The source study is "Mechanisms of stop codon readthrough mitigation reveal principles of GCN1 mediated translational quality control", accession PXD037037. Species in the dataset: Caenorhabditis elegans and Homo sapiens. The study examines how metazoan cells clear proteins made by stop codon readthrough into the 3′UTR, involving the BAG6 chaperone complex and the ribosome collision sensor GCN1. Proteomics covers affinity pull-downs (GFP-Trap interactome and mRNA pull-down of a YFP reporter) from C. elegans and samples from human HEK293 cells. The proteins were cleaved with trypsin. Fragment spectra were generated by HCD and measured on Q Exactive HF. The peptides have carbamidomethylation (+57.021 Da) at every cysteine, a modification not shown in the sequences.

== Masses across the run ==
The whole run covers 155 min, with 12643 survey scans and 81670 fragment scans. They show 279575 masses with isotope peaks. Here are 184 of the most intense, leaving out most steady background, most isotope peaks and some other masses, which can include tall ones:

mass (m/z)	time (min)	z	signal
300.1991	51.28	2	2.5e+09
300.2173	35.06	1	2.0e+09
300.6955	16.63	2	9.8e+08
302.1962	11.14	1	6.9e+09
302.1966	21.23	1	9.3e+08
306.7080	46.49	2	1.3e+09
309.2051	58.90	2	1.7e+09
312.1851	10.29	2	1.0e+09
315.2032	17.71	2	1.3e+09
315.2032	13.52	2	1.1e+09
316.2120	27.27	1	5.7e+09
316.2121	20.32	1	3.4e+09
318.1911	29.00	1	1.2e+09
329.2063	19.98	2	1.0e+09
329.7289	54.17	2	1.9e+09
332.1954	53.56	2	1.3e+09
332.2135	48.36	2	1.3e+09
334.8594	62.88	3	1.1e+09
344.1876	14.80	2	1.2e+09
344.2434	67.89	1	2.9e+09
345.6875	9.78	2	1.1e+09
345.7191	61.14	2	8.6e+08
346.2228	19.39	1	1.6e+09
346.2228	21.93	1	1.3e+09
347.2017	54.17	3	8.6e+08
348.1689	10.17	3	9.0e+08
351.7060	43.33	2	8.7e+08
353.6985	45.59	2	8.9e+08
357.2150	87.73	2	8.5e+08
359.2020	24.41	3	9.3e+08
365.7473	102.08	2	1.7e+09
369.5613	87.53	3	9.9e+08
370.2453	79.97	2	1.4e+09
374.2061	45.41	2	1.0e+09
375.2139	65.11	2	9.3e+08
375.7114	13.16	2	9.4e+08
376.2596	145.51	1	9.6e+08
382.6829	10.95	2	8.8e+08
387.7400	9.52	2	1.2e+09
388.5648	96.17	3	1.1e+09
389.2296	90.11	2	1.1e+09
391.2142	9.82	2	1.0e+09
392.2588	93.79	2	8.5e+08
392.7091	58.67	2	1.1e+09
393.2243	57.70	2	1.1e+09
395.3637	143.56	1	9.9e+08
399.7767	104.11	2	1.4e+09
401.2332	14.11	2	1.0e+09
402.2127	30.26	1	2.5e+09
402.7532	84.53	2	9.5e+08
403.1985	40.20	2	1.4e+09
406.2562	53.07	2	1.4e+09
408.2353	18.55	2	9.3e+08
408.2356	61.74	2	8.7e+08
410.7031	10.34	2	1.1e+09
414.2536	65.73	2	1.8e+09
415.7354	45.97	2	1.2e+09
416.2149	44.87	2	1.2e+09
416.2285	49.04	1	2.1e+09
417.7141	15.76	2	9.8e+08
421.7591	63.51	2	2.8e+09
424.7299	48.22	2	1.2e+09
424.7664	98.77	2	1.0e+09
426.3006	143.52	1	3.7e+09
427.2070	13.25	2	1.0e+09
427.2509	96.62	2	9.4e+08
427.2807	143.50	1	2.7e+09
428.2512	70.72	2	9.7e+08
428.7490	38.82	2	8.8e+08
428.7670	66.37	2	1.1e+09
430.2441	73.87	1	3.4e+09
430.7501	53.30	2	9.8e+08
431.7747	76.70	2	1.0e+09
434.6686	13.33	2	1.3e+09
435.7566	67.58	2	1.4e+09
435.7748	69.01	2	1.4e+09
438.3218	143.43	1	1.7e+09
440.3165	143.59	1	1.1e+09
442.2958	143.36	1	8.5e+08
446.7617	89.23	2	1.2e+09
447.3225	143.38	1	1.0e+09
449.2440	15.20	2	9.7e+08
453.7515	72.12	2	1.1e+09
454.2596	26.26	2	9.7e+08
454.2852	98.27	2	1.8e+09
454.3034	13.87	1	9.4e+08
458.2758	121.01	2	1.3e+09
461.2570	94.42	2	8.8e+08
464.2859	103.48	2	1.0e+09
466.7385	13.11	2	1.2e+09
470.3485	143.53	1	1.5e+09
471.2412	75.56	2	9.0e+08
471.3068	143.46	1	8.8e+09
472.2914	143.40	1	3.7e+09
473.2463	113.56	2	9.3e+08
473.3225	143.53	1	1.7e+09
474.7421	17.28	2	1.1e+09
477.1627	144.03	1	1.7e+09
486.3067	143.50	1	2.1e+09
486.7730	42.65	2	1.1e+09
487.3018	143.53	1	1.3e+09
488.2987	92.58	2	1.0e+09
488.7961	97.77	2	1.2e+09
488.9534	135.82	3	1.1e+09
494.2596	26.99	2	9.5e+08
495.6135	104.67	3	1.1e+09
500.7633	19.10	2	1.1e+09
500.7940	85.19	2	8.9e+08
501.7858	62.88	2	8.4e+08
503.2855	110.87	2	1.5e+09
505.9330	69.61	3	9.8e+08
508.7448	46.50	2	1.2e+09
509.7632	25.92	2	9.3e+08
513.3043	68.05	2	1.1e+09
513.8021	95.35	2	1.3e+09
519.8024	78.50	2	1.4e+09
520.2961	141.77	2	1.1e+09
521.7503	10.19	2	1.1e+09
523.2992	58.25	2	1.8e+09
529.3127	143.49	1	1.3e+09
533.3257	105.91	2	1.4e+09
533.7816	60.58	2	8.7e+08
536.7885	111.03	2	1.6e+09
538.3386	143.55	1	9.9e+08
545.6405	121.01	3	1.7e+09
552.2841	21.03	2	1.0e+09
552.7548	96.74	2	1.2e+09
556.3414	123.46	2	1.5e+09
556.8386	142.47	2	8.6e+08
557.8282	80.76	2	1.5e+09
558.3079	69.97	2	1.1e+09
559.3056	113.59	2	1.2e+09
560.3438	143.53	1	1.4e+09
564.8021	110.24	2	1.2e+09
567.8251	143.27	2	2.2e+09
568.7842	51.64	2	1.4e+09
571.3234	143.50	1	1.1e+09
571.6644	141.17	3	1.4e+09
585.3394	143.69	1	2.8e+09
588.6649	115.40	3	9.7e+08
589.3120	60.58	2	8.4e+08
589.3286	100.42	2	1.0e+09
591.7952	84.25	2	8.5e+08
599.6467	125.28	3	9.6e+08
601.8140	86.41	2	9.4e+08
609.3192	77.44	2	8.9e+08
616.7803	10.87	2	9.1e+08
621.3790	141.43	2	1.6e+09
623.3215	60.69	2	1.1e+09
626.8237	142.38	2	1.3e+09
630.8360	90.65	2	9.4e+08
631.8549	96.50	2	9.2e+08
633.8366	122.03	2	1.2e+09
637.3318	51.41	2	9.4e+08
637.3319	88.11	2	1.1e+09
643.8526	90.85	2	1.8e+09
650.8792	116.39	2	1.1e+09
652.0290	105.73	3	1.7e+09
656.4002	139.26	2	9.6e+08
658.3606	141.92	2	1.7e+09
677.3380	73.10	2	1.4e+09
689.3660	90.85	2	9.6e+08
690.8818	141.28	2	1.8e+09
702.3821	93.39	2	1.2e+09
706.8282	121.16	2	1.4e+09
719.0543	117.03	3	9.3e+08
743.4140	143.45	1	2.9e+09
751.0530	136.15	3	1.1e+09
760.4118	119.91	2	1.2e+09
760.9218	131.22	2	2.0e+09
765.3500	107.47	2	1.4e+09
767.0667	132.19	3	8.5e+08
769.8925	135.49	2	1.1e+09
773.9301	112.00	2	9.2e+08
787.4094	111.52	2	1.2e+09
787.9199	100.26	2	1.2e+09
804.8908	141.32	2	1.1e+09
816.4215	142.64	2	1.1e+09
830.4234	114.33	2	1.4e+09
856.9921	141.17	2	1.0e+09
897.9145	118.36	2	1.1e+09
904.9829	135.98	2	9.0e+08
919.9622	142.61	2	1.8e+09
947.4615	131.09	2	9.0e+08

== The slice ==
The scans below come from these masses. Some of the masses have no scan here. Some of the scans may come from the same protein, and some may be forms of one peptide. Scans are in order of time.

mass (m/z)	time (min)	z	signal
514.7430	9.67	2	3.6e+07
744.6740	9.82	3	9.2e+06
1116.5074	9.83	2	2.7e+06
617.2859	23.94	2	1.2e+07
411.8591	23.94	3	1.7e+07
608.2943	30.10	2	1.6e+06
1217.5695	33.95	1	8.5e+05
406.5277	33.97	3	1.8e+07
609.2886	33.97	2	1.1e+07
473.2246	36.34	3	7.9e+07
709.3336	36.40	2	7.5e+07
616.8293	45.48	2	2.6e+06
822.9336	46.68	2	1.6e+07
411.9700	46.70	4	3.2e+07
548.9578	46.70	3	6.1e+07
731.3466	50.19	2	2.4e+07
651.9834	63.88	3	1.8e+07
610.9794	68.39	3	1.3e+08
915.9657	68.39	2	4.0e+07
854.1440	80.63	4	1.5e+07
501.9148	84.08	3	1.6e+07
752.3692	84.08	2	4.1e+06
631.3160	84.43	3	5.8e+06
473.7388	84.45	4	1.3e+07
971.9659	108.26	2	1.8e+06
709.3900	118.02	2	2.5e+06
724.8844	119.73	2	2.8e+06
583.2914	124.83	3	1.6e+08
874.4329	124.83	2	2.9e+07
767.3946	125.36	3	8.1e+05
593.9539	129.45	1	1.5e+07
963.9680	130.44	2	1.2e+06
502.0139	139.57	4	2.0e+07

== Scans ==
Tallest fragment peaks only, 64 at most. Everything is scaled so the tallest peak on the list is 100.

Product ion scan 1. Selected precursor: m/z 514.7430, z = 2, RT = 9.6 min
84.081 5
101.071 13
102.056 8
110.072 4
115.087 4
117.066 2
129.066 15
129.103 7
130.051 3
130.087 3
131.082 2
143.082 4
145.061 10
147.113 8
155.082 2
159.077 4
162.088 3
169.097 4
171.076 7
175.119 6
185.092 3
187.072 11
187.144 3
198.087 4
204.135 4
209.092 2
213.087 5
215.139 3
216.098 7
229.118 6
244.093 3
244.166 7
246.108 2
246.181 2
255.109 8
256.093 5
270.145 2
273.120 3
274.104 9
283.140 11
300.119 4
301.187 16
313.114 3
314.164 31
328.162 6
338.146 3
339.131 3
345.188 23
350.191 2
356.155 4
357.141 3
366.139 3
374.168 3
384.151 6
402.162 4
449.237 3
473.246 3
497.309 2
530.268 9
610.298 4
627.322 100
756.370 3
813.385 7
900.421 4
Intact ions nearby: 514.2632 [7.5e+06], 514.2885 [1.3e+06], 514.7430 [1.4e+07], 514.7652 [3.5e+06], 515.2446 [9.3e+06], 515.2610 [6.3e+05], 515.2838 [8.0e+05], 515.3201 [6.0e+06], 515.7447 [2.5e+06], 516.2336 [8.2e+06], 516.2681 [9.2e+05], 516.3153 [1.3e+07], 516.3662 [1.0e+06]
Explained peaks:
ion	m/z
y6+	627.322
y6++	314.164
y3+	345.188
b2+	129.066
a2+	101.071
GE internal	187.072
PGQ internal	283.140
SG internal	145.061
SGE internal	274.104
y5+	530.268
E immonium	102.056
b4-H2O+	255.109
b3+	216.098
y8+	813.385
P[Oxidation]G internal	171.076
y3-NH3+	328.162
b5-H2O+	384.151
y1+	175.119
SGE-H2O internal	256.093
AS internal	159.077
y9+	900.421
GQP[Oxidation]G internal	356.155
b3-H2O+	198.087
b5+	402.162
P[Oxidation]G-CO internal	143.082
y6-NH3+	610.298
y7+	756.370
b4+	273.120
a5+	374.168
y4+	473.246
SG-CO internal	117.066
PG internal	155.082
AS-CO internal	131.082
Top hit: GASGEPGQP[Oxidation]GR
Probability correct: 75%

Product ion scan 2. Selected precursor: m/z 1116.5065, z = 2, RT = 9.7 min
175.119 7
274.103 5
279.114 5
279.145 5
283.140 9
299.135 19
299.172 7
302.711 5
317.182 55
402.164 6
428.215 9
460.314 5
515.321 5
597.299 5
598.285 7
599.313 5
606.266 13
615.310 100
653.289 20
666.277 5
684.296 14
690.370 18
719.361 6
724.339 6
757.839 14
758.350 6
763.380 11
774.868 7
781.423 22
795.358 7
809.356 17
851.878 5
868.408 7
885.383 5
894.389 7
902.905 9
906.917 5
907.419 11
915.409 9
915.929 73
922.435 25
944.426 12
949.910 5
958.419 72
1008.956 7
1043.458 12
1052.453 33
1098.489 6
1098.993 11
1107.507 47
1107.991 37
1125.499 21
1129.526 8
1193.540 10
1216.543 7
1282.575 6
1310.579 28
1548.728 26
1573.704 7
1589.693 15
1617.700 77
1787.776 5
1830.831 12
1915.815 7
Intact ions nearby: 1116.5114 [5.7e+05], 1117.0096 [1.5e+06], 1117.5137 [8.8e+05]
Explained peaks:
ion	m/z
y6+	615.310
b17+	1617.700
y18++	915.929
b20++	958.419
y3+	317.182
y11+	1107.507
parent-NH3++	1107.991
b14+	1310.579
y15+	1548.728
y9+	922.435
b12+	1125.499
GQP[Oxidation] internal	299.135
b17++	809.356
b8+	684.296
P[Oxidation]GHP[Oxidation]GQ internal	606.266
y18+	1830.831
b22++	1043.458
y18-NH3++	907.419
y4-NH3+	428.215
PGQ internal	283.140
y6-NH3+	598.285
y15++	774.868
y3-H2O+	299.172
y20++	1008.956
b20+	1915.815
b19++	894.389
b5+	402.164
a14+	1282.575
b8-H2O+	666.277
y18-H2O++	906.917
b20-NH3++	949.910
b19-H2O++	885.383
b19+	1787.776
SGE internal	274.103
Top hit: GASGEPGQP[Oxidation]GRDGQP[Oxidation]GHP[Oxidation]GQP[Oxidation]GK
Probability correct: 35%

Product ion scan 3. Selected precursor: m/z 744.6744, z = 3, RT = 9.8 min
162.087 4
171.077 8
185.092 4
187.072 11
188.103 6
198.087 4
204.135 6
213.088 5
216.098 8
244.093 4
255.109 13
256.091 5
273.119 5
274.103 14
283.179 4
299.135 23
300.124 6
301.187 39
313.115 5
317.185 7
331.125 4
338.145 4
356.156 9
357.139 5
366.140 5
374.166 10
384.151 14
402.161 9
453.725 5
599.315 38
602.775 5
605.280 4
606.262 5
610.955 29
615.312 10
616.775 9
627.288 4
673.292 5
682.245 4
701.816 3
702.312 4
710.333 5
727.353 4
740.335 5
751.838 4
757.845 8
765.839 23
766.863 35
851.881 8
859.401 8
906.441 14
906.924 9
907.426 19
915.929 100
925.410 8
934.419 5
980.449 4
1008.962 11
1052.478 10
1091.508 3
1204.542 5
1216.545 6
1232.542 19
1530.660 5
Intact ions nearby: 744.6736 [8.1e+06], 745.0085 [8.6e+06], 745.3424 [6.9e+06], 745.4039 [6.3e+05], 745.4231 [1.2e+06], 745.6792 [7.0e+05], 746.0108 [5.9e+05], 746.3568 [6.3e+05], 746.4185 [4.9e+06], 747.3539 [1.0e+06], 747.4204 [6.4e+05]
Explained peaks:
ion	m/z
y18++	915.929
y3+	301.187
y6+	599.315
y15++	766.863
P[Oxidation]GQ internal	299.135
y18-NH3++	907.426
y9+	906.441
SGE internal	274.103
b5-H2O+	384.151
b4-H2O+	255.109
y20++	1008.962
GE internal	187.072
y21++	1052.478
a5+	374.166
b5+	402.161
y18-H2O++	906.924
GQP[Oxidation]G internal	356.156
y17++	859.401
b3+	216.098
P[Oxidation]G internal	171.077
a3+	188.103
y2+	204.135
y9++	453.725
P[Oxidation]GHP[Oxidation]GQ internal	606.262
y14++	710.333
SGE-H2O internal	256.091
GEP[Oxidation]G internal	357.139
b4+	273.119
P[Oxidation]GRDGQ internal	627.288
y19++	980.449
b3-H2O+	198.087
y11+	1091.508
Top hit: GASGEP[Oxidation]GQP[Oxidation]GRDGQP[Oxidation]GHP[Oxidation]GQPGK
Probability correct: 70%

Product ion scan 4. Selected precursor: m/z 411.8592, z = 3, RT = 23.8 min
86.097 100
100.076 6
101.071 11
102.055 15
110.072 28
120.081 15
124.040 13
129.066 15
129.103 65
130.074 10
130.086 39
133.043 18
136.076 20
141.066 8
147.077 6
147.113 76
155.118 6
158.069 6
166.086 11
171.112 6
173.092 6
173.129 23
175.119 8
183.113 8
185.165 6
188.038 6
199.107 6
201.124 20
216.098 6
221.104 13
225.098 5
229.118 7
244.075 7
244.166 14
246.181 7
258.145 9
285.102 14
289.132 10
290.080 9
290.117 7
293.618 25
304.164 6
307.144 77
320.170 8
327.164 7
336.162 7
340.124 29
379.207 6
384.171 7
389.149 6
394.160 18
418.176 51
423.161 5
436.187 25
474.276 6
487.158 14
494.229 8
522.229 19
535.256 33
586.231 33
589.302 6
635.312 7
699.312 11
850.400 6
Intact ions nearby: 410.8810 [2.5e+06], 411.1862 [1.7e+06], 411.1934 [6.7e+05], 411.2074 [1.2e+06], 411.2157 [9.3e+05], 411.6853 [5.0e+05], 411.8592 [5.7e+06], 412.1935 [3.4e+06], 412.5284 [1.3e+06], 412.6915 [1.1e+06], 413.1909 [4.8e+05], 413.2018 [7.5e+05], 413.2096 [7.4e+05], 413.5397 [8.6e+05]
Explained peaks:
ion	m/z
L/I immonium	86.097
y2+	307.144
y1+	147.113
y1-H2O+	129.103
y3-H2O+	418.176
y1-NH3+	130.086
b5+	586.231
y4+	535.256
HSD internal	340.124
H immonium	110.072
y3+	436.187
b5++	293.618
DI-CO internal	201.124
b5-CH4SO+	522.229
C(cam) immonium	133.043
E immonium	102.055
M[Oxidation]H internal	285.102
M[Oxidation]HSD internal	487.158
b6+	699.312
y2-H2O+	289.132
EC internal	290.080
y8++	494.229
b2-CH4SO+	183.113
b3-CH4SO+	320.170
b3+	384.171
b6-CH4SO+	635.312
y2-NH3+	290.117
DI internal	229.118
y7+	850.400
VEC internal	389.149
HS internal	225.098
Top hit: VM[Oxidation]HSDIVECK
Probability correct: 99%

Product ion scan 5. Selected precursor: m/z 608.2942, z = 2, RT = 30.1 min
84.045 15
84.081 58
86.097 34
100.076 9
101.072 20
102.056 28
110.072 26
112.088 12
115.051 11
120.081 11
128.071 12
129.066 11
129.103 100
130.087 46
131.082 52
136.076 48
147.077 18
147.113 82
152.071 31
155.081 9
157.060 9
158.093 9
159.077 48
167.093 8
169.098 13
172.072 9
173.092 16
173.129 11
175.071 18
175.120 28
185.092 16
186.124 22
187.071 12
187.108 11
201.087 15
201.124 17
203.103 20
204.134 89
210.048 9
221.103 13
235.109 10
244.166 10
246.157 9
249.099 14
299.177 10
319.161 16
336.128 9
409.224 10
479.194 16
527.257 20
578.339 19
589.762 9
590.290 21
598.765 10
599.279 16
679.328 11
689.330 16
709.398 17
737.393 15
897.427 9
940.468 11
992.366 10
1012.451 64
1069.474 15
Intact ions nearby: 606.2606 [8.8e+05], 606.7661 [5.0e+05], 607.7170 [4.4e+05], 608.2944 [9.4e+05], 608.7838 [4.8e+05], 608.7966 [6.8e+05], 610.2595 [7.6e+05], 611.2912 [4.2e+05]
Explained peaks:
ion	m/z
y1-H2O+	129.103
y2+	204.134
y1+	147.113
b9+	1012.451
K-NH3 immonium	84.081
y1-NH3+	130.087
L/I immonium	86.097
y2-H2O+	186.124
b5+	527.257
Q immonium	101.072
a7+	709.398
a2+	185.092
y3+	319.161
y4+	479.194
y6+	689.330
a1+	84.045
b10+	1069.474
b7+	737.393
R-NH3 immonium	112.088
y2-NH3+	187.108
b8+	897.427
Top hit: [Gln->pyro-Glu]-QTGTRPICDGK
Probability correct: 99%

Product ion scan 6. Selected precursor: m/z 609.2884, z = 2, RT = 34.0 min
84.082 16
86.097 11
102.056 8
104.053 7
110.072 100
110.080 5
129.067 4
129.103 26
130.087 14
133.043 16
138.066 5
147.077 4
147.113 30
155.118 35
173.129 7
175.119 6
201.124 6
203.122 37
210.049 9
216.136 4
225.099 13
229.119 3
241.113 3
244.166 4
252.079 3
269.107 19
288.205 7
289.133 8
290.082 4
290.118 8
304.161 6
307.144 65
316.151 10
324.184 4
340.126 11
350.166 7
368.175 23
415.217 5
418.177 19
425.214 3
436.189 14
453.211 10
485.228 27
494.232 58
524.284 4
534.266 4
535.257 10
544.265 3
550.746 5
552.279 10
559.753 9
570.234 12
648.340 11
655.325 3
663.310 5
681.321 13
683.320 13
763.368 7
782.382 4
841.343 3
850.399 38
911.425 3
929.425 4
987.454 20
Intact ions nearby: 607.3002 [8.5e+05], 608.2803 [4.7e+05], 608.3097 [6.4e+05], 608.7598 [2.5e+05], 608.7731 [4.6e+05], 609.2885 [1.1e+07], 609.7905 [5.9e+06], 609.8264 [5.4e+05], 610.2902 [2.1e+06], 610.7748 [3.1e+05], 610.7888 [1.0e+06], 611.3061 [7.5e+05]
Against scan 4, the neutral mass is about 15.99 Da lighter. The peaks in common include scan 4's y1+, y2+, y3+, y4+, y7+ and y8++. Shifted by that mass: scan 4's b3+ to 368.175, b5+ to 570.234, b6+ to 683.320.
Explained peaks:
ion	m/z
H immonium	110.072
y2+	307.144
y8++	494.232
y7+	850.399
a2+	203.122
y1+	147.113
y8-H2O++	485.228
y1-H2O+	129.103
b3+	368.175
y8+	987.454
MH internal	269.107
y3-H2O+	418.177
C(cam) immonium	133.043
K-NH3 immonium	84.082
y3+	436.189
y1-NH3+	130.087
HS internal	225.099
b6+	683.320
b5+	570.234
HSD internal	340.126
L/I immonium	86.097
y5+	648.340
y4+	535.257
HSDI internal	453.211
SDI internal	316.151
y9++	559.753
y2-H2O+	289.133
E immonium	102.056
y2-NH3+	290.118
b3-H2O+	350.166
y6+	763.368
M immonium	104.053
DI-CO internal	201.124
SDIV internal	415.217
y9-H2O++	550.746
EC internal	290.082
b7+	782.382
DI internal	229.119
a6+	655.325
MH-CO internal	241.113
b8+	911.425
Top hit: VMHSDIVECK
Probability correct: 99%

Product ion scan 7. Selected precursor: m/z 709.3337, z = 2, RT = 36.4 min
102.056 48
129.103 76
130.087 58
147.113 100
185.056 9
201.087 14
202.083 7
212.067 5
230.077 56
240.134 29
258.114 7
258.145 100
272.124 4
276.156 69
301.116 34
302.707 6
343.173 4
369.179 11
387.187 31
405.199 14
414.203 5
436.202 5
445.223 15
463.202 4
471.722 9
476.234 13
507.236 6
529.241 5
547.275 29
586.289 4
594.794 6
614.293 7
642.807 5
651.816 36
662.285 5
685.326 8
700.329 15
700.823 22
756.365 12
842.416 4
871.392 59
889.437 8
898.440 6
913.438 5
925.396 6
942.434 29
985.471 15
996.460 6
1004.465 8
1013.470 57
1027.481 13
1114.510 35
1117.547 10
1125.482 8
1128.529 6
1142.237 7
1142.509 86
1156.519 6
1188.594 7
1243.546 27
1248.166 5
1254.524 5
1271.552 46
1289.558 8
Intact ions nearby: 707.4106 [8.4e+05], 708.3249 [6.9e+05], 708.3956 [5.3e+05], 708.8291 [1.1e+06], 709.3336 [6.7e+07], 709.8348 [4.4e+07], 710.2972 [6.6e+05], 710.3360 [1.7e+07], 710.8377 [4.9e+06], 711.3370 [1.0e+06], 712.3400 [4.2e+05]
Explained peaks:
ion	m/z
y2-H2O+	258.145
y1+	147.113
b11+	1142.509
y1-H2O+	129.103
y2+	276.156
b8+	871.392
y1-NH3+	130.087
b10+	1013.470
b2+	230.077
E immonium	102.056
b12+	1271.552
y12++	651.816
a11+	1114.510
b3+	301.116
y3-H2O+	387.187
y5+	547.275
b9+	942.434
parent-NH3++	700.823
a10+	985.471
parent-H2O++	700.329
y8++	445.223
y3+	405.199
AE internal	201.087
y4+	476.234
b7+	756.365
y10+	1117.547
b9++	471.722
b11-NH3+	1125.482
y9+	1004.465
b6+	685.326
y8+	889.437
a2+	202.083
y11+	1188.594
y11++	594.794
b10++	507.236
b9-NH3+	925.396
b2-H2O+	212.067
b12-NH3+	1254.524
b8++	436.202
b4+	414.203
y12-H2O++	642.807
AAE internal	272.124
b6++	343.173
y11-NH3++	586.289
b9-NH3++	463.202
Top hit: DNALDRADAAEEK
Probability correct: 99%

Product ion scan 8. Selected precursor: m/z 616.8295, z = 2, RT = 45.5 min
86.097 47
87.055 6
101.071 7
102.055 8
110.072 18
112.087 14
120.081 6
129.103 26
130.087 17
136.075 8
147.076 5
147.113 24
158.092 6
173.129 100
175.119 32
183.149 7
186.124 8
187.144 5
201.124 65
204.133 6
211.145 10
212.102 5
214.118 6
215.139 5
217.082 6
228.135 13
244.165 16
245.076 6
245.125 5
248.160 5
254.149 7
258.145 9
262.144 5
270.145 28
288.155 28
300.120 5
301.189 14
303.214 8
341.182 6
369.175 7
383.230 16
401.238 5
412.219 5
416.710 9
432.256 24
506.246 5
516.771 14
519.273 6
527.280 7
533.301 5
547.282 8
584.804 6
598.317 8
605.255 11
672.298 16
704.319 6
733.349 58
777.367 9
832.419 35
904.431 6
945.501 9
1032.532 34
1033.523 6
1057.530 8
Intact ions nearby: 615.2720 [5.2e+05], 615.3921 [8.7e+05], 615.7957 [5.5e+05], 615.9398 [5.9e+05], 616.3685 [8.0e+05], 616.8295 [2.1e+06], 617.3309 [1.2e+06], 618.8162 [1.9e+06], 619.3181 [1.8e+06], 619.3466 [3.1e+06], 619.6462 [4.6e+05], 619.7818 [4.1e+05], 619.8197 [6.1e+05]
Explained peaks:
ion	m/z
a2+	173.129
b2+	201.124
y6+	733.349
L/I immonium	86.097
y7+	832.419
y9+	1032.532
b3+	288.155
b3-H2O+	270.145
y1-H2O+	129.103
y3+	432.256
y1+	147.113
y1-NH3+	130.087
b4-H2O+	383.230
R-NH3 immonium	112.087
y9++	516.771
y7++	416.710
y8+	945.501
y2+	303.214
E immonium	102.055
y4+	547.282
ED-CO internal	217.082
ED internal	245.076
b4+	401.238
Top hit: SISLVGEDERK
Probability correct: 99%

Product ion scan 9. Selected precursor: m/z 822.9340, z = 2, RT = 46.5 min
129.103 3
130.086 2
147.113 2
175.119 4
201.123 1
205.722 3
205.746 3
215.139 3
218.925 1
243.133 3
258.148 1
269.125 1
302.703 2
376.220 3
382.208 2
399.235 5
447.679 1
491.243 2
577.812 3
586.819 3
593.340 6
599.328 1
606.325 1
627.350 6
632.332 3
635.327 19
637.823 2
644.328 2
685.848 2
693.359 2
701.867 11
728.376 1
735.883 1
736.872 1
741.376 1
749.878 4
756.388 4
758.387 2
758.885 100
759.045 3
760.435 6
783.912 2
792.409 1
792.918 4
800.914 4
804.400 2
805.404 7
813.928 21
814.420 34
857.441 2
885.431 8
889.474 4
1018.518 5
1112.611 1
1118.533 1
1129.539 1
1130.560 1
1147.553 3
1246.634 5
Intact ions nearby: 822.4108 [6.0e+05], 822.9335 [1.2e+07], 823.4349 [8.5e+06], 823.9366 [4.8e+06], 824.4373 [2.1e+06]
Explained peaks:
ion	m/z
parent-NH3++	814.420
parent-H2O++	813.928
b10++	635.327
y11++	701.867
b7+	885.431
y6+	760.435
b5+	627.350
y8+	1018.518
y10+	1246.634
b3+	399.235
b6+	756.388
b12++	749.878
y7+	889.474
a2+	215.139
y1-H2O+	129.103
y9+	1147.553
y3+	376.220
b9++	577.812
b2+	243.133
y1+	147.113
y11-NH3++	693.359
y4+	491.243
b11++	685.848
y1-NH3+	130.086
b3-NH3+	382.208
a7+	857.441
y9-H2O+	1129.539
y2-NH3+	258.148
Top hit: LERVEEELRDTQK
Probability correct: 99%

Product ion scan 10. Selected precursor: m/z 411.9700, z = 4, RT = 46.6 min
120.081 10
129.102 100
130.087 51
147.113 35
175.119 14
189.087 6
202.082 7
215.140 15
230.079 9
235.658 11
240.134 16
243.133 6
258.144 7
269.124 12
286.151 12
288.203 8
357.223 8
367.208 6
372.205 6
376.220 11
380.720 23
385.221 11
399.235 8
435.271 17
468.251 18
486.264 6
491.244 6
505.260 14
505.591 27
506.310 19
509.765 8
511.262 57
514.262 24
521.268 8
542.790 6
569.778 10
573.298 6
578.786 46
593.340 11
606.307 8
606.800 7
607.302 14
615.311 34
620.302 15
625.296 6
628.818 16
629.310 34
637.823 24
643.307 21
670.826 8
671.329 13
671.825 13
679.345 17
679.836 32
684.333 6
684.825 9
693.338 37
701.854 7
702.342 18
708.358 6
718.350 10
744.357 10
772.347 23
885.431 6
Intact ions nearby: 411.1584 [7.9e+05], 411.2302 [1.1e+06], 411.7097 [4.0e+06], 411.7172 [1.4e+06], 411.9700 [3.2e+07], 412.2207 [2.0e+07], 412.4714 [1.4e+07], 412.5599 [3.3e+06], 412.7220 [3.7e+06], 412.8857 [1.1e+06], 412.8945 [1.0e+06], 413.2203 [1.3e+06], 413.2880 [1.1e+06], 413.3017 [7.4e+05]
Same neutral mass as scan 9, in a different charge state and at about the same time. Recurring here: that scan's b2+, b3+, b7+, y1+, y3+, y4+ and y11++.
Explained peaks:
ion	m/z
y1-H2O+	129.102
y12+++	511.262
y1-NH3+	130.087
y1+	147.113
y10-NH3++	615.311
ERVE internal	514.262
y6++	380.720
y11+++	468.251
a2+	215.140
y3+	376.220
ERV internal	385.221
b3+	399.235
y8++	509.765
y2-NH3+	258.144
y11++	701.854
y6-NH3++	372.205
b2+	243.133
b7+	885.431
ERV-H2O internal	367.208
LRDT internal	486.264
y4+	491.244
Top hit: LERVEEELRDTQK
Probability correct: 99%

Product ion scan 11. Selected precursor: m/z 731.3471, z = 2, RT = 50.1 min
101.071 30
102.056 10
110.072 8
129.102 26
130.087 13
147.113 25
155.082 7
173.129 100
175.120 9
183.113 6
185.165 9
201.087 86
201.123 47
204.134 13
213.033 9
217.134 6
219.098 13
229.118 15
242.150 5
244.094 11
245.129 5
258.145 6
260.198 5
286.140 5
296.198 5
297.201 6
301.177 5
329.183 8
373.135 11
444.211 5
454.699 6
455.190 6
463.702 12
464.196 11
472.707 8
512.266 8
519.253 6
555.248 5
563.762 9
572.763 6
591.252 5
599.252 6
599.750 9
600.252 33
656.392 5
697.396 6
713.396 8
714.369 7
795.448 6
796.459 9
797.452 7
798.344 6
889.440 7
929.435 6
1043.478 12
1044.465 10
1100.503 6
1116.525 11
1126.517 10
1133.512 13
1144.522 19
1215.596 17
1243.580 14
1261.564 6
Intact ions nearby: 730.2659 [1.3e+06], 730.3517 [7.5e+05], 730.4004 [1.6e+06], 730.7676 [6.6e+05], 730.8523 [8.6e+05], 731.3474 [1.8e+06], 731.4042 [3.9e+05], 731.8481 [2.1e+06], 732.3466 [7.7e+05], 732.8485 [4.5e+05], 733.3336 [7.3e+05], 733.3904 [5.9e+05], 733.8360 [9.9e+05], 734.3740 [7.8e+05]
Explained peaks:
ion	m/z
a2+	173.129
y2-H2O+	201.087
b2+	201.123
Q immonium	101.071
b10+	1144.522
a11+	1215.596
VE internal	229.118
b11+	1243.580
y10+	1133.512
y2+	219.098
b9+	1043.478
QD internal	244.094
QDE internal	373.135
a10+	1116.525
b10-H2O+	1126.517
E immonium	102.056
b10-H2O++	563.762
b3+	329.183
y8+	889.440
b8+	929.435
y11+	1261.564
b10++	572.763
b2-H2O+	183.113
LQ internal	242.150
b5-H2O+	555.248
b4+	444.211
Top hit: SLQDEERANTVEA
Probability correct: 99%

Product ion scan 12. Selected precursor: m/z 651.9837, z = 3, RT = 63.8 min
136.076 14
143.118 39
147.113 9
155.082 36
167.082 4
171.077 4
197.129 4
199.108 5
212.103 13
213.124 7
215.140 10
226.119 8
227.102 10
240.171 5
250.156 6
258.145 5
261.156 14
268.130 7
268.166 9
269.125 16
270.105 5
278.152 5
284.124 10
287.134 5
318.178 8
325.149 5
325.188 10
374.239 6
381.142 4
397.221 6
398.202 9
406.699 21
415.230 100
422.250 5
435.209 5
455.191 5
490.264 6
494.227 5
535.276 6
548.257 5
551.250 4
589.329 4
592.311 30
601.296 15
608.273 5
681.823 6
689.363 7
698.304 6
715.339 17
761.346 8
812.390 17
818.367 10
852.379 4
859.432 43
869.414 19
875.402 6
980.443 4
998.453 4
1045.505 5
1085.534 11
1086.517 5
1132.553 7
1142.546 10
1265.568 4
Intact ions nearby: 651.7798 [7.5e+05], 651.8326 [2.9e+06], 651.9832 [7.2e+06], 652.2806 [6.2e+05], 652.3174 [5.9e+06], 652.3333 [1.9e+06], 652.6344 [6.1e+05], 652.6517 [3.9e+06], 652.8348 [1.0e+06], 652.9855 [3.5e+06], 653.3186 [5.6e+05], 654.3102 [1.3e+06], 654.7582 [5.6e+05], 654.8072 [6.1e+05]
Explained peaks:
ion	m/z
y4+	415.230
b10+	859.432
b2+	155.082
b7+	592.311
y8++	406.699
y9+	869.414
y8+	812.390
y7+	715.339
GPN internal	269.125
y6+	601.296
y2+	261.156
PN internal	212.103
b12+	1085.534
PE internal	227.102
b4+	325.188
b13+	1142.546
GPE internal	284.124
y4-NH3+	398.202
b3+	268.166
y1+	147.113
y3+	318.178
GPP[Oxidation] internal	268.130
b8+	689.363
y4-H2O+	397.221
y14++	681.823
b3-H2O+	250.156
y7-NH3+	698.304
PP[Oxidation]GPE internal	494.227
y9++	435.209
PE-CO internal	199.108
a3+	240.171
GPP[Oxidation]G internal	325.149
y11++	548.257
y10+	998.453
P[Oxidation]G internal	171.077
y13+	1265.568
PP[Oxidation]GPEG internal	551.250
y9-NH3+	852.379
y10-H2O+	980.443
Top hit: GPLGPP[Oxidation]GPP[Oxidation]GPEGPNGEPGNK
Probability correct: 70%

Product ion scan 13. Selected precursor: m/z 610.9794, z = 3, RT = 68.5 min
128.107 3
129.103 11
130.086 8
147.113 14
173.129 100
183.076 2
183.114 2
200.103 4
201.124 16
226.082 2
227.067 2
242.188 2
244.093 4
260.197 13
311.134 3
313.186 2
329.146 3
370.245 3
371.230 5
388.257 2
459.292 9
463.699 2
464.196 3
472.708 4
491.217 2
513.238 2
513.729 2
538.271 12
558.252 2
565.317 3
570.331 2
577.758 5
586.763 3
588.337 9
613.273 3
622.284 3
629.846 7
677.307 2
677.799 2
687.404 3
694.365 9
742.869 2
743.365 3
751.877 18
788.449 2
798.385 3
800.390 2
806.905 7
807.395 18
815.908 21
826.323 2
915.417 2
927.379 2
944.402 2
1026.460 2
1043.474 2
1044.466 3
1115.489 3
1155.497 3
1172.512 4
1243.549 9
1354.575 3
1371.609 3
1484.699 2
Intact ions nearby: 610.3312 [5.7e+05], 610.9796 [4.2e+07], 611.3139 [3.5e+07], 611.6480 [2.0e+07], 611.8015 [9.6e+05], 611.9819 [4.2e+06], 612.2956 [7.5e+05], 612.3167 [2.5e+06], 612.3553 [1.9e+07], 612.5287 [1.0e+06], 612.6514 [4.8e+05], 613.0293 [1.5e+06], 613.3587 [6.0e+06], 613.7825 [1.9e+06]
Relative to scan 11, the neutral mass is about 369.24 Da heavier. Recurring here: that scan's b2+ and b9+. Moved by the same mass: scan 11's y2+ to 588.337 (y5+ here).
Explained peaks:
ion	m/z
a2+	173.129
y14++	815.908
y13++	751.877
y14-NH3++	807.395
b2+	201.124
y1+	147.113
y2+	260.197
y1-H2O+	129.103
y5+	588.337
y4+	459.292
y12++	694.365
y1-NH3+	130.086
y14-H2O++	806.905
y11++	629.846
y3-NH3+	371.230
AQ internal	200.103
QD internal	244.093
y6+	687.404
EAQ internal	329.146
EAQ-H2O internal	311.134
y3-H2O+	370.245
y10++	565.317
y13-NH3++	743.365
b9-H2O++	513.238
y3+	388.257
y2-H2O+	242.188
y13-H2O++	742.869
y7+	788.449
b9-NH3++	513.729
b9+	1043.474
y5-H2O+	570.331
AQL internal	313.186
b9-NH3+	1026.460
b2-H2O+	183.114
Top hit: SLQDEERANTVEAQLK
Probability correct: 99%

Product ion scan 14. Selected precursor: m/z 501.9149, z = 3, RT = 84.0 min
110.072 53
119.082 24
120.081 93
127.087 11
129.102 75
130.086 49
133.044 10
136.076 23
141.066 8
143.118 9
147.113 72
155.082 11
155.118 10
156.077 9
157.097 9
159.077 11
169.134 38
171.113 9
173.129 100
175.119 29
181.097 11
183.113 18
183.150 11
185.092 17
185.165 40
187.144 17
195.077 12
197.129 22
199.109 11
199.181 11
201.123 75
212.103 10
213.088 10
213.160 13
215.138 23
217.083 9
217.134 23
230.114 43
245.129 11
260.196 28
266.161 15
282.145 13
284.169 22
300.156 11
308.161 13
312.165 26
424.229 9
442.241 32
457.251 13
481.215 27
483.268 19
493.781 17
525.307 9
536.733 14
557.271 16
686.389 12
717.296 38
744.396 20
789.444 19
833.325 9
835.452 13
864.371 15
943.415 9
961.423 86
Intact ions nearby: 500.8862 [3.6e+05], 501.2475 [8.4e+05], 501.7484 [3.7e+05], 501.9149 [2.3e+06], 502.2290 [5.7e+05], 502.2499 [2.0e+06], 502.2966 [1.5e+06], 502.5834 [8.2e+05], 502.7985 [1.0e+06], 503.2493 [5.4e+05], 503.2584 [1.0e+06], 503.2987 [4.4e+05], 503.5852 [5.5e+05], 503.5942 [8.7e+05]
Explained peaks:
ion	m/z
a2+	173.129
F immonium	120.081
y8+	961.423
b2+	201.123
y1-H2O+	129.102
y1+	147.113
H immonium	110.072
y1-NH3+	130.086
TQ internal	230.114
y6+	717.296
y4+	442.241
y8++	481.215
IT internal	215.138
PF-CO internal	217.134
y2+	284.169
IT-H2O internal	197.129
b2-H2O+	183.113
IT-CO internal	187.144
y5+	557.271
y2-H2O+	266.161
y7+	864.371
y9-NH3++	536.733
GT internal	159.077
PF internal	245.129
TQ-H2O internal	212.103
C(cam) immonium	133.044
y8-H2O+	943.415
b5-H2O+	525.307
y4-H2O+	424.229
GT-H2O internal	141.066
Top hit: LSITQPFCDGTHK
Probability correct: 99%

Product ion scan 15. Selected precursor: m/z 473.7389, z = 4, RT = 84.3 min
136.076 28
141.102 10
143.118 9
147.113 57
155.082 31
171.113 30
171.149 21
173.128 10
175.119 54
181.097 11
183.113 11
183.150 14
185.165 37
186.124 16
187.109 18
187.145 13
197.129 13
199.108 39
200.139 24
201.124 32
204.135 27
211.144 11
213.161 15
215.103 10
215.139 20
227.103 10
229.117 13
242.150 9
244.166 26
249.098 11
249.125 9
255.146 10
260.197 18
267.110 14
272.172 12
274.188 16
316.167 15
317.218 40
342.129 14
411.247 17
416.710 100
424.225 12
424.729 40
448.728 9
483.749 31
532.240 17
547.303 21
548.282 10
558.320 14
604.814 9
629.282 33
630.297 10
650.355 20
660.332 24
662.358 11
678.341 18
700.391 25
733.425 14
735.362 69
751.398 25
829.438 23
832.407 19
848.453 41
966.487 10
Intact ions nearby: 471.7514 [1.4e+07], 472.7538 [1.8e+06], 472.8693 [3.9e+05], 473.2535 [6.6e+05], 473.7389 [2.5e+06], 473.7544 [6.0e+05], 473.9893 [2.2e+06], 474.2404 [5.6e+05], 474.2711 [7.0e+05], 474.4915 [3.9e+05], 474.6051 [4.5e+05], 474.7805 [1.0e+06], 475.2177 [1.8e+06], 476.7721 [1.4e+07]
Explained peaks:
ion	m/z
y1+	175.119
b2+	199.108
y8++	483.749
a2+	171.113
y6+	700.391
y11-NH3++	660.332
y7+	829.438
y3+	411.247
y2+	274.188
PED internal	342.129
y4+	558.320
b2-H2O+	181.097
y8+	966.487
y10++	604.814
Top hit: TPEDIQIEHEAAFHVR
Probability correct: 99%

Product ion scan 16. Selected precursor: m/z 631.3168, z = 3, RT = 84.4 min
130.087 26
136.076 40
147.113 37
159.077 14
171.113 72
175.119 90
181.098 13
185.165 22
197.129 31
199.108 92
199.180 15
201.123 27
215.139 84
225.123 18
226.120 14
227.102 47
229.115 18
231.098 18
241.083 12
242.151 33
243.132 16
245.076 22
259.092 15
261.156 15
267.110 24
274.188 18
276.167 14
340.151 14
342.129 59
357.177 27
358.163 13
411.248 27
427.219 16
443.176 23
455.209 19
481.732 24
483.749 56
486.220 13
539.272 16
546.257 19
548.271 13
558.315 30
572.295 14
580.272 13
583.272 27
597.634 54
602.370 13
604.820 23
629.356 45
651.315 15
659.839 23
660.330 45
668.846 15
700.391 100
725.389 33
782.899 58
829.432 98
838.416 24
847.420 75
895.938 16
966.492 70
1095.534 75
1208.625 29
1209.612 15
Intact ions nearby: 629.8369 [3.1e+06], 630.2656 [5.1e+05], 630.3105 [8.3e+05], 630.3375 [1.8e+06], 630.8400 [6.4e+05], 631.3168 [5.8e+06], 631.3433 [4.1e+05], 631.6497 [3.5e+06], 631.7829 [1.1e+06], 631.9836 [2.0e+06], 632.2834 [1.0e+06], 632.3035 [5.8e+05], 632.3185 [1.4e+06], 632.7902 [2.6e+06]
Same neutral mass as scan 15, at another charge and at about the same time. Recurring here: scan 15's y1+, y2+, y3+, y4+, y6+, y7+, y8+ and y8++.
Explained peaks:
ion	m/z
y6+	700.391
y7+	829.432
b2+	199.108
y1+	175.119
IE-CO internal	215.139
y14++	847.420
y9+	1095.534
a2+	171.113
y8+	966.492
PED internal	342.129
y13++	782.899
y8++	483.749
y15+++	597.634
PE internal	227.102
y5+	629.356
y11-NH3++	660.330
IQ internal	242.151
y12++	725.389
y4+	558.315
y10+	1208.625
y3+	411.248
PEDIQ internal	583.272
DIQ internal	357.177
y14-H2O++	838.416
EH internal	267.110
b4+	443.176
y11-H2O++	659.839
ED internal	245.076
y2+	274.188
IE-H2O internal	225.123
y9-H2O++	539.272
y15++	895.938
IE internal	243.132
y11++	668.846
EDI-H2O internal	340.151
y9++	548.271
EDI internal	358.163
b2-H2O+	181.098
EDIQ internal	486.220
Top hit: TPEDIQIEHEAAFHVR
Probability correct: 99%

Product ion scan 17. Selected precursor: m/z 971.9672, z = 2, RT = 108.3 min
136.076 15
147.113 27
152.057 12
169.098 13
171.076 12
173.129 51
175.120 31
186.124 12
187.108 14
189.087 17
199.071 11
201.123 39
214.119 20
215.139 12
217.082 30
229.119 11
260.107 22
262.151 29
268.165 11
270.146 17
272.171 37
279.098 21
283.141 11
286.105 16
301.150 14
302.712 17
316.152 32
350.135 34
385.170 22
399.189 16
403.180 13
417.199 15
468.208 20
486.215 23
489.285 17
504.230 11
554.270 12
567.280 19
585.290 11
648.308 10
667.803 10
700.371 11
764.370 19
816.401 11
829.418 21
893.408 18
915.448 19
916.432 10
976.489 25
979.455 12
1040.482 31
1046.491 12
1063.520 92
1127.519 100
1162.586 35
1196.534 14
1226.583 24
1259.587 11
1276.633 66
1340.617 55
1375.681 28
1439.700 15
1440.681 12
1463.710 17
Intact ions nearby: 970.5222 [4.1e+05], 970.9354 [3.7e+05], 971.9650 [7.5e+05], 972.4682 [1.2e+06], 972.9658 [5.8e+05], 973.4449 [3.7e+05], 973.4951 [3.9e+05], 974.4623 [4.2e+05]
Explained peaks:
ion	m/z
y9+	1127.519
y9-CH4SO+	1063.520
y11-CH4SO+	1276.633
y11+	1340.617
a2+	173.129
b2+	201.123
y10-CH4SO+	1162.586
b3+	316.152
y8+	1040.482
y1+	175.120
y2+	262.151
y8-CH4SO+	976.489
y10+	1226.583
b5-H2O+	486.215
y7-CH4SO+	829.418
y6+	764.370
y7+	893.408
y4+	489.285
b4-H2O+	399.189
y12+	1439.700
b4+	417.199
SVN internal	301.150
DTSV internal	403.180
SVN-H2O internal	283.141
b5+	504.230
y6-CH4SO+	700.371
b8+	816.401
b6-H2O+	585.290
Top hit: SLDTSVNVSFEQM[Oxidation]NLSR
Probability correct: 99%

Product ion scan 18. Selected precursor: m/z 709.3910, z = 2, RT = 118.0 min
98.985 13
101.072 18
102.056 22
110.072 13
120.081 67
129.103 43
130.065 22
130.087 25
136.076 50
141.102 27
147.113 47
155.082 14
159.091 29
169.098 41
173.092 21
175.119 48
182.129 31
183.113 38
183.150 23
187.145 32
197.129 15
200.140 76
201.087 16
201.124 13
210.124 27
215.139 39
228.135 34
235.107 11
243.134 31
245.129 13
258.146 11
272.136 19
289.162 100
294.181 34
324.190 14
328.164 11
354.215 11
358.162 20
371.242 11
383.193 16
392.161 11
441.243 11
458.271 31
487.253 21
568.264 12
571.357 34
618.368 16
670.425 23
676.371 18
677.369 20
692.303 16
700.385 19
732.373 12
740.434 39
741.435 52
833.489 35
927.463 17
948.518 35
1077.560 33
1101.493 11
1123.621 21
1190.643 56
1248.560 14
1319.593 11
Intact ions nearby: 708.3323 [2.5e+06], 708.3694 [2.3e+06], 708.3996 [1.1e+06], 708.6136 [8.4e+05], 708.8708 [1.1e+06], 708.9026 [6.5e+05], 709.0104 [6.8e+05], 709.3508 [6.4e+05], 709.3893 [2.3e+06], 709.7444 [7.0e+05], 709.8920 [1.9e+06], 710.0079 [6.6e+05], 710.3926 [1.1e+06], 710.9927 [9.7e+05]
Explained peaks:
ion	m/z
a2+	200.140
y10+	1190.643
Y immonium	136.076
y1+	175.119
y8+	948.518
y7+	833.489
b2+	228.135
y5+	571.357
y9+	1077.560
y4+	458.271
b2-H2O+	210.124
y6+	670.425
E immonium	102.056
LED internal	358.162
parent-H2O++	700.385
a1+	101.072
b3-NH3+	324.190
b5-NH3+	568.264
y4-NH3+	441.243
y3+	371.242
y3-NH3+	354.215
Top hit: QVLEDYVISPVR
Probability correct: 99%

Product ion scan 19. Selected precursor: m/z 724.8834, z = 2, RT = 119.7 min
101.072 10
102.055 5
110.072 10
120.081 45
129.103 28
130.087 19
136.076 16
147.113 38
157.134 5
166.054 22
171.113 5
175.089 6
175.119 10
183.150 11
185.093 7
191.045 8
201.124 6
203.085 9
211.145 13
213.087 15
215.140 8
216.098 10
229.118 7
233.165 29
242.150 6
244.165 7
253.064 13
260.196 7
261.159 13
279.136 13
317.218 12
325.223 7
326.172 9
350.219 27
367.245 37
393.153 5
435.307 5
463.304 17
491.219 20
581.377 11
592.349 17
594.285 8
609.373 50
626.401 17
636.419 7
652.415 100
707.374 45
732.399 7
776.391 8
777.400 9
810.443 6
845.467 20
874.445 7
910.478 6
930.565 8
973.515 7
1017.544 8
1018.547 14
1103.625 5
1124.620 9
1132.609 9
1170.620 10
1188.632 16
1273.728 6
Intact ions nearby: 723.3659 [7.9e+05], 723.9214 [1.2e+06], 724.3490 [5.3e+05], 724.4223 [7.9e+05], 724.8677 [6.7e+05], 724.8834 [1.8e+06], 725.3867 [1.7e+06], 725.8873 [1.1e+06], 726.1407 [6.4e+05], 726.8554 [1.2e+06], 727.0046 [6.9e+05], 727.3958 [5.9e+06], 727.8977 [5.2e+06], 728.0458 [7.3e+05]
Explained peaks:
ion	m/z
F immonium	120.081
a2+	233.165
y1+	166.054
b7+	845.467
y4+	491.219
b2+	261.159
y2+	279.136
Q immonium	101.072
b10+	1170.620
y2-CH4SO+	215.140
y8+	973.515
y7+	874.445
y7-CH4SO+	810.443
y1-CH4SO+	102.055
Top hit: LFSQVNRIPDLM[Oxidation]
Probability correct: 75%

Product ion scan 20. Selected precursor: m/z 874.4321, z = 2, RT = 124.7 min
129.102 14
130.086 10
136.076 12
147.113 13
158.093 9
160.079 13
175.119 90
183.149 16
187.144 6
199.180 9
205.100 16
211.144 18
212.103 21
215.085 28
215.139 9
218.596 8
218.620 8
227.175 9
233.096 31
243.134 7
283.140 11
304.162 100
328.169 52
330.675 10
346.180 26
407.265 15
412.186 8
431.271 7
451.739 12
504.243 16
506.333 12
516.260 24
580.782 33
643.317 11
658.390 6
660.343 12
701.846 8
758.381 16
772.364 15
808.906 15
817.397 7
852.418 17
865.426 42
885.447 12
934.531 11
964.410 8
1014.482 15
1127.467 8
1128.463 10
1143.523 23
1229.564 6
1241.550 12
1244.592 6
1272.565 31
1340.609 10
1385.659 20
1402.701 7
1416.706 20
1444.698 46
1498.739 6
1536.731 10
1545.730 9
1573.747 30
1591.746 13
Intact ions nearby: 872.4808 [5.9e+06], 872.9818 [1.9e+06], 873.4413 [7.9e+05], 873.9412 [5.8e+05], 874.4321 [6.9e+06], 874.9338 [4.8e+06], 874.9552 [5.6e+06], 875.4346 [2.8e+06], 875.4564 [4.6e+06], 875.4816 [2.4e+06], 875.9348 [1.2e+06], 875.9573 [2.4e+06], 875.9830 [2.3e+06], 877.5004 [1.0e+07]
Explained peaks:
ion	m/z
y2+	304.162
y1+	175.119
b3-H2O+	328.169
b12+	1444.698
parent-H2O++	865.426
y9++	580.782
y10-NH3+	1272.565
b2+	233.096
b13+	1573.747
b2-H2O+	215.085
b3+	346.180
y8++	516.260
y9-NH3+	1143.523
a12+	1416.706
y11-NH3+	1385.659
y4+	504.243
y12++	758.381
a2+	205.100
y13++	808.906
y8-NH3+	1014.482
y6-NH3+	772.364
y7-NH3+	885.447
y5+	660.343
y7++	451.739
y5-NH3+	643.317
TL internal	215.139
LL internal	227.175
LL-CO internal	199.180
y1-NH3+	158.093
y11++	701.846
LE internal	243.134
y12-NH3+	1498.739
TL-CO internal	187.144
Top hit: MTLLEEELERAEER
Probability correct: 99%

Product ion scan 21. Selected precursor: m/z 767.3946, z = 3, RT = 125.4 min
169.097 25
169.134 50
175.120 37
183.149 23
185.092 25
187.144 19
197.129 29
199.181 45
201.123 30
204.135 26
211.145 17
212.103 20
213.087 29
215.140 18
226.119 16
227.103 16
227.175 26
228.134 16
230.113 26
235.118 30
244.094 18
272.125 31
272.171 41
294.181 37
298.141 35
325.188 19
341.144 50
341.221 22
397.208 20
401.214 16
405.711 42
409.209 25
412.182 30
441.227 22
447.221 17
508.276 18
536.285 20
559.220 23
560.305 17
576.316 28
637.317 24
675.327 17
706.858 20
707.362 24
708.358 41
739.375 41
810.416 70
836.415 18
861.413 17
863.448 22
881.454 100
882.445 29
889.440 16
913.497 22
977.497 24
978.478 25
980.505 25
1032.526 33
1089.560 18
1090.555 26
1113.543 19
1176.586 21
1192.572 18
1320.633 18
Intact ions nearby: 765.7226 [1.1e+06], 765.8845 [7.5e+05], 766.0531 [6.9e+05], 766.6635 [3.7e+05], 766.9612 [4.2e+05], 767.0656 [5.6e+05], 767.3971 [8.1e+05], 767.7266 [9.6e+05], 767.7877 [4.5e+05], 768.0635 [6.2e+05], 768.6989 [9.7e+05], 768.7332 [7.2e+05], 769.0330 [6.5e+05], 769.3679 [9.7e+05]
Explained peaks:
ion	m/z
b8+	881.454
b7+	810.416
b7++	405.711
y6+	708.358
b6+	739.375
y2+	294.181
y9+	1032.526
b2+	235.118
b5+	576.316
b9+	980.505
y3+	409.209
y5+	637.317
b8-H2O+	863.448
b8++	441.227
y11+	1176.586
y10-H2O++	536.285
PVQ internal	325.188
y13+	1320.633
y7+	836.415
y10+	1089.560
y4+	508.276
AVG internal	228.134
Top hit: HPELVYAAVGSSGPVQAEVDFK
Probability correct: 99%

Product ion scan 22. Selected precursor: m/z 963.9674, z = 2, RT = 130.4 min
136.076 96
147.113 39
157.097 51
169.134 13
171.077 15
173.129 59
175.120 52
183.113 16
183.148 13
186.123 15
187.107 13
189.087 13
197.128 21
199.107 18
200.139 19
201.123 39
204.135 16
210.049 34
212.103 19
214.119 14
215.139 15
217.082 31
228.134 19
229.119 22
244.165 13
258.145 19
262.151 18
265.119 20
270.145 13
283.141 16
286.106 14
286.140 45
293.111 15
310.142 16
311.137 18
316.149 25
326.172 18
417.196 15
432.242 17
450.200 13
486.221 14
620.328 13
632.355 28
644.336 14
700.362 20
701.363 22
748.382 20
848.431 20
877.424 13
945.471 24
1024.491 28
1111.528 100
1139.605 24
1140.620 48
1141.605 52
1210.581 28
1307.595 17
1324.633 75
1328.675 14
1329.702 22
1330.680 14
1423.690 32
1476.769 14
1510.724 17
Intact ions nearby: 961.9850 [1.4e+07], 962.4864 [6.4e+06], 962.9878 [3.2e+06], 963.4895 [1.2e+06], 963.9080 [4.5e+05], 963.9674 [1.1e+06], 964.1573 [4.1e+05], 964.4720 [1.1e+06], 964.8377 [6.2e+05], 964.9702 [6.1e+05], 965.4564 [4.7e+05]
Relative to scan 17, the neutral mass is about 16.00 Da lighter. Recurring here: that scan's b2+, b3+, b4+, y1+ and y2+. Moved by the same mass: that scan's y6+ to 748.382, y7+ to 877.424, y8+ to 1024.491, y9+ to 1111.528, y10+ to 1210.581.
Explained peaks:
ion	m/z
y9+	1111.528
y11+	1324.633
a2+	173.129
y1+	175.120
b2+	201.123
y12+	1423.690
y10+	1210.581
y8+	1024.491
b3+	316.149
y6+	748.382
y2+	262.151
b12+	1307.595
y13+	1510.724
b2-H2O+	183.113
b4+	417.196
b5-H2O+	486.221
y7+	877.424
y5+	620.328
Top hit: SLDTSVNVSFEQMNLSR
Probability correct: 99%

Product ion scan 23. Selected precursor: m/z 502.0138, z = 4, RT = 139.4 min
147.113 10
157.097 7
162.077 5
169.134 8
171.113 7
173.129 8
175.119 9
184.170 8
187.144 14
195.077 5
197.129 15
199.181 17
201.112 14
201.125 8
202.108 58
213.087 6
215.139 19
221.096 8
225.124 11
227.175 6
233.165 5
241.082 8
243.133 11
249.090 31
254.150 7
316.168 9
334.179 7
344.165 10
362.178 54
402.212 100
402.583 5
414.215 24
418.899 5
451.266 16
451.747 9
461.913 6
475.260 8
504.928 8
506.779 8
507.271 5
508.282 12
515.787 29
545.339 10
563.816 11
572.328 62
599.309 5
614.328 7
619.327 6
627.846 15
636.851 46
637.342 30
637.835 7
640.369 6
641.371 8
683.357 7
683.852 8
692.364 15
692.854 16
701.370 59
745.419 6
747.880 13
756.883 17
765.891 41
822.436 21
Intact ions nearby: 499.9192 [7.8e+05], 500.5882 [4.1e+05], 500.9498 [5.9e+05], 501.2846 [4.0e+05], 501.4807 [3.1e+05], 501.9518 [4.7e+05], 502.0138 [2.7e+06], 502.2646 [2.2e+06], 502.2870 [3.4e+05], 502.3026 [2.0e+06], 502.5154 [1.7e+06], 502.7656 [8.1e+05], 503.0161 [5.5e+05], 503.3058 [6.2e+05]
Explained peaks:
ion	m/z
y9++	572.328
y11++	701.370
b3+	362.178
y10++	636.851
y12++	765.891
b2+	249.090
y8++	515.787
y13++	822.436
TL internal	215.139
LL-CO internal	199.181
y12-H2O++	756.883
y7++	451.266
y11-NH3++	692.854
y10-H2O++	627.846
y11-H2O++	692.364
TL-H2O internal	197.129
TL-CO internal	187.144
y9-NH3++	563.816
LE internal	243.133
LE-H2O internal	225.124
y1+	147.113
y4+	545.339
b3-H2O+	344.165
b4+	475.260
a2+	221.096
y8-H2O++	506.779
a3+	334.179
y6+	745.419
LL internal	227.175
y8-NH3++	507.271
Top hit: M[Oxidation]TLLEEELERAEERLK
Probability correct: 99%

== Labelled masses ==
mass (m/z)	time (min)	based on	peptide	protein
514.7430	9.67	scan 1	GASGEPGQP[Oxidation]GR (uncertain)	col-124, if the peptide is right
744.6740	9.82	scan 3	GASGEP[Oxidation]GQP[Oxidation]GRDGQP[Oxidation]GHP[Oxidation]GQPGK (uncertain)	col-124, if the peptide is right
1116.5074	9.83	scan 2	GASGEPGQP[Oxidation]GRDGQP[Oxidation]GHP[Oxidation]GQP[Oxidation]GK (only a guess)	col-124, if the peptide is right
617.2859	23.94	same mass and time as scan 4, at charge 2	VM[Oxidation]HSDIVECK	col-124
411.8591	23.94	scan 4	VM[Oxidation]HSDIVECK	col-124
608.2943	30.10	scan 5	[Gln->pyro-Glu]-QTGTRPICDGK	cisd-3.2
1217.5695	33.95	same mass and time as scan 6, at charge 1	VMHSDIVECK	col-124
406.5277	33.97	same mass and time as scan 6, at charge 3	VMHSDIVECK	col-124
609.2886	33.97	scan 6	VMHSDIVECK	col-124
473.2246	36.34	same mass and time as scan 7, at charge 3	DNALDRADAAEEK	lev-11
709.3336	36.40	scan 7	DNALDRADAAEEK	lev-11
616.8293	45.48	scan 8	SISLVGEDERK	ddx-27
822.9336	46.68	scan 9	LERVEEELRDTQK	lev-11
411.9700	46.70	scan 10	LERVEEELRDTQK	lev-11
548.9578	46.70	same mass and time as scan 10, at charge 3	LERVEEELRDTQK	lev-11
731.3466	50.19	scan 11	SLQDEERANTVEA	lev-11
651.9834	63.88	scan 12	GPLGPP[Oxidation]GPP[Oxidation]GPEGPNGEPGNK (uncertain)	col-124, if the peptide is right
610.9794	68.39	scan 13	SLQDEERANTVEAQLK	lev-11
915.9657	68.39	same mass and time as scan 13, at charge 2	SLQDEERANTVEAQLK	lev-11
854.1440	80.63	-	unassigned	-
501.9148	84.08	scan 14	LSITQPFCDGTHK	cisd-3.2
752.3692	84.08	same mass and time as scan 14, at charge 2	LSITQPFCDGTHK	cisd-3.2
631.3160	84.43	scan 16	TPEDIQIEHEAAFHVR	ddx-27
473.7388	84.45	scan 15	TPEDIQIEHEAAFHVR	ddx-27
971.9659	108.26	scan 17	SLDTSVNVSFEQM[Oxidation]NLSR	ddx-27
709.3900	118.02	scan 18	QVLEDYVISPVR	cdc-48.3
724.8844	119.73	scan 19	LFSQVNRIPDLM[Oxidation] (uncertain)	col-124, if the peptide is right
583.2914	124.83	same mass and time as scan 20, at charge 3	MTLLEEELERAEER	lev-11
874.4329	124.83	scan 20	MTLLEEELERAEER	lev-11
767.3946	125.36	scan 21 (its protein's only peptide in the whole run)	HPELVYAAVGSSGPVQAEVDFK	K12H4.7 (rests on one peptide)
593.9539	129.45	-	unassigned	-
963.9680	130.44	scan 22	SLDTSVNVSFEQMNLSR	ddx-27
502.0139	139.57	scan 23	M[Oxidation]TLLEEELERAEERLK	lev-11

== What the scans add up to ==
- Scans 5 and 14: 2 peptides of Iron-binding zinc finger CDGSH type domain-containing protein (cisd-3.2, Q9BKQ9). These scans cover residues 65-77 and 104-114 of its 156 residues.
- Scans 7, 9, 10, 11, 13, 20 and 23: 6 peptides of Tropomyosin isoforms a/b/d/f (lev-11, Q22866). These scans cover residues 16-28, 36-48, 92-107 and 134-149 of its 284 residues.
- Scans 8, 15, 16, 17 and 22: 3 peptides of RNA helicase (ddx-27, Q95XM9). These scans cover residues 141-157, 493-503 and 615-630 of its 739 residues.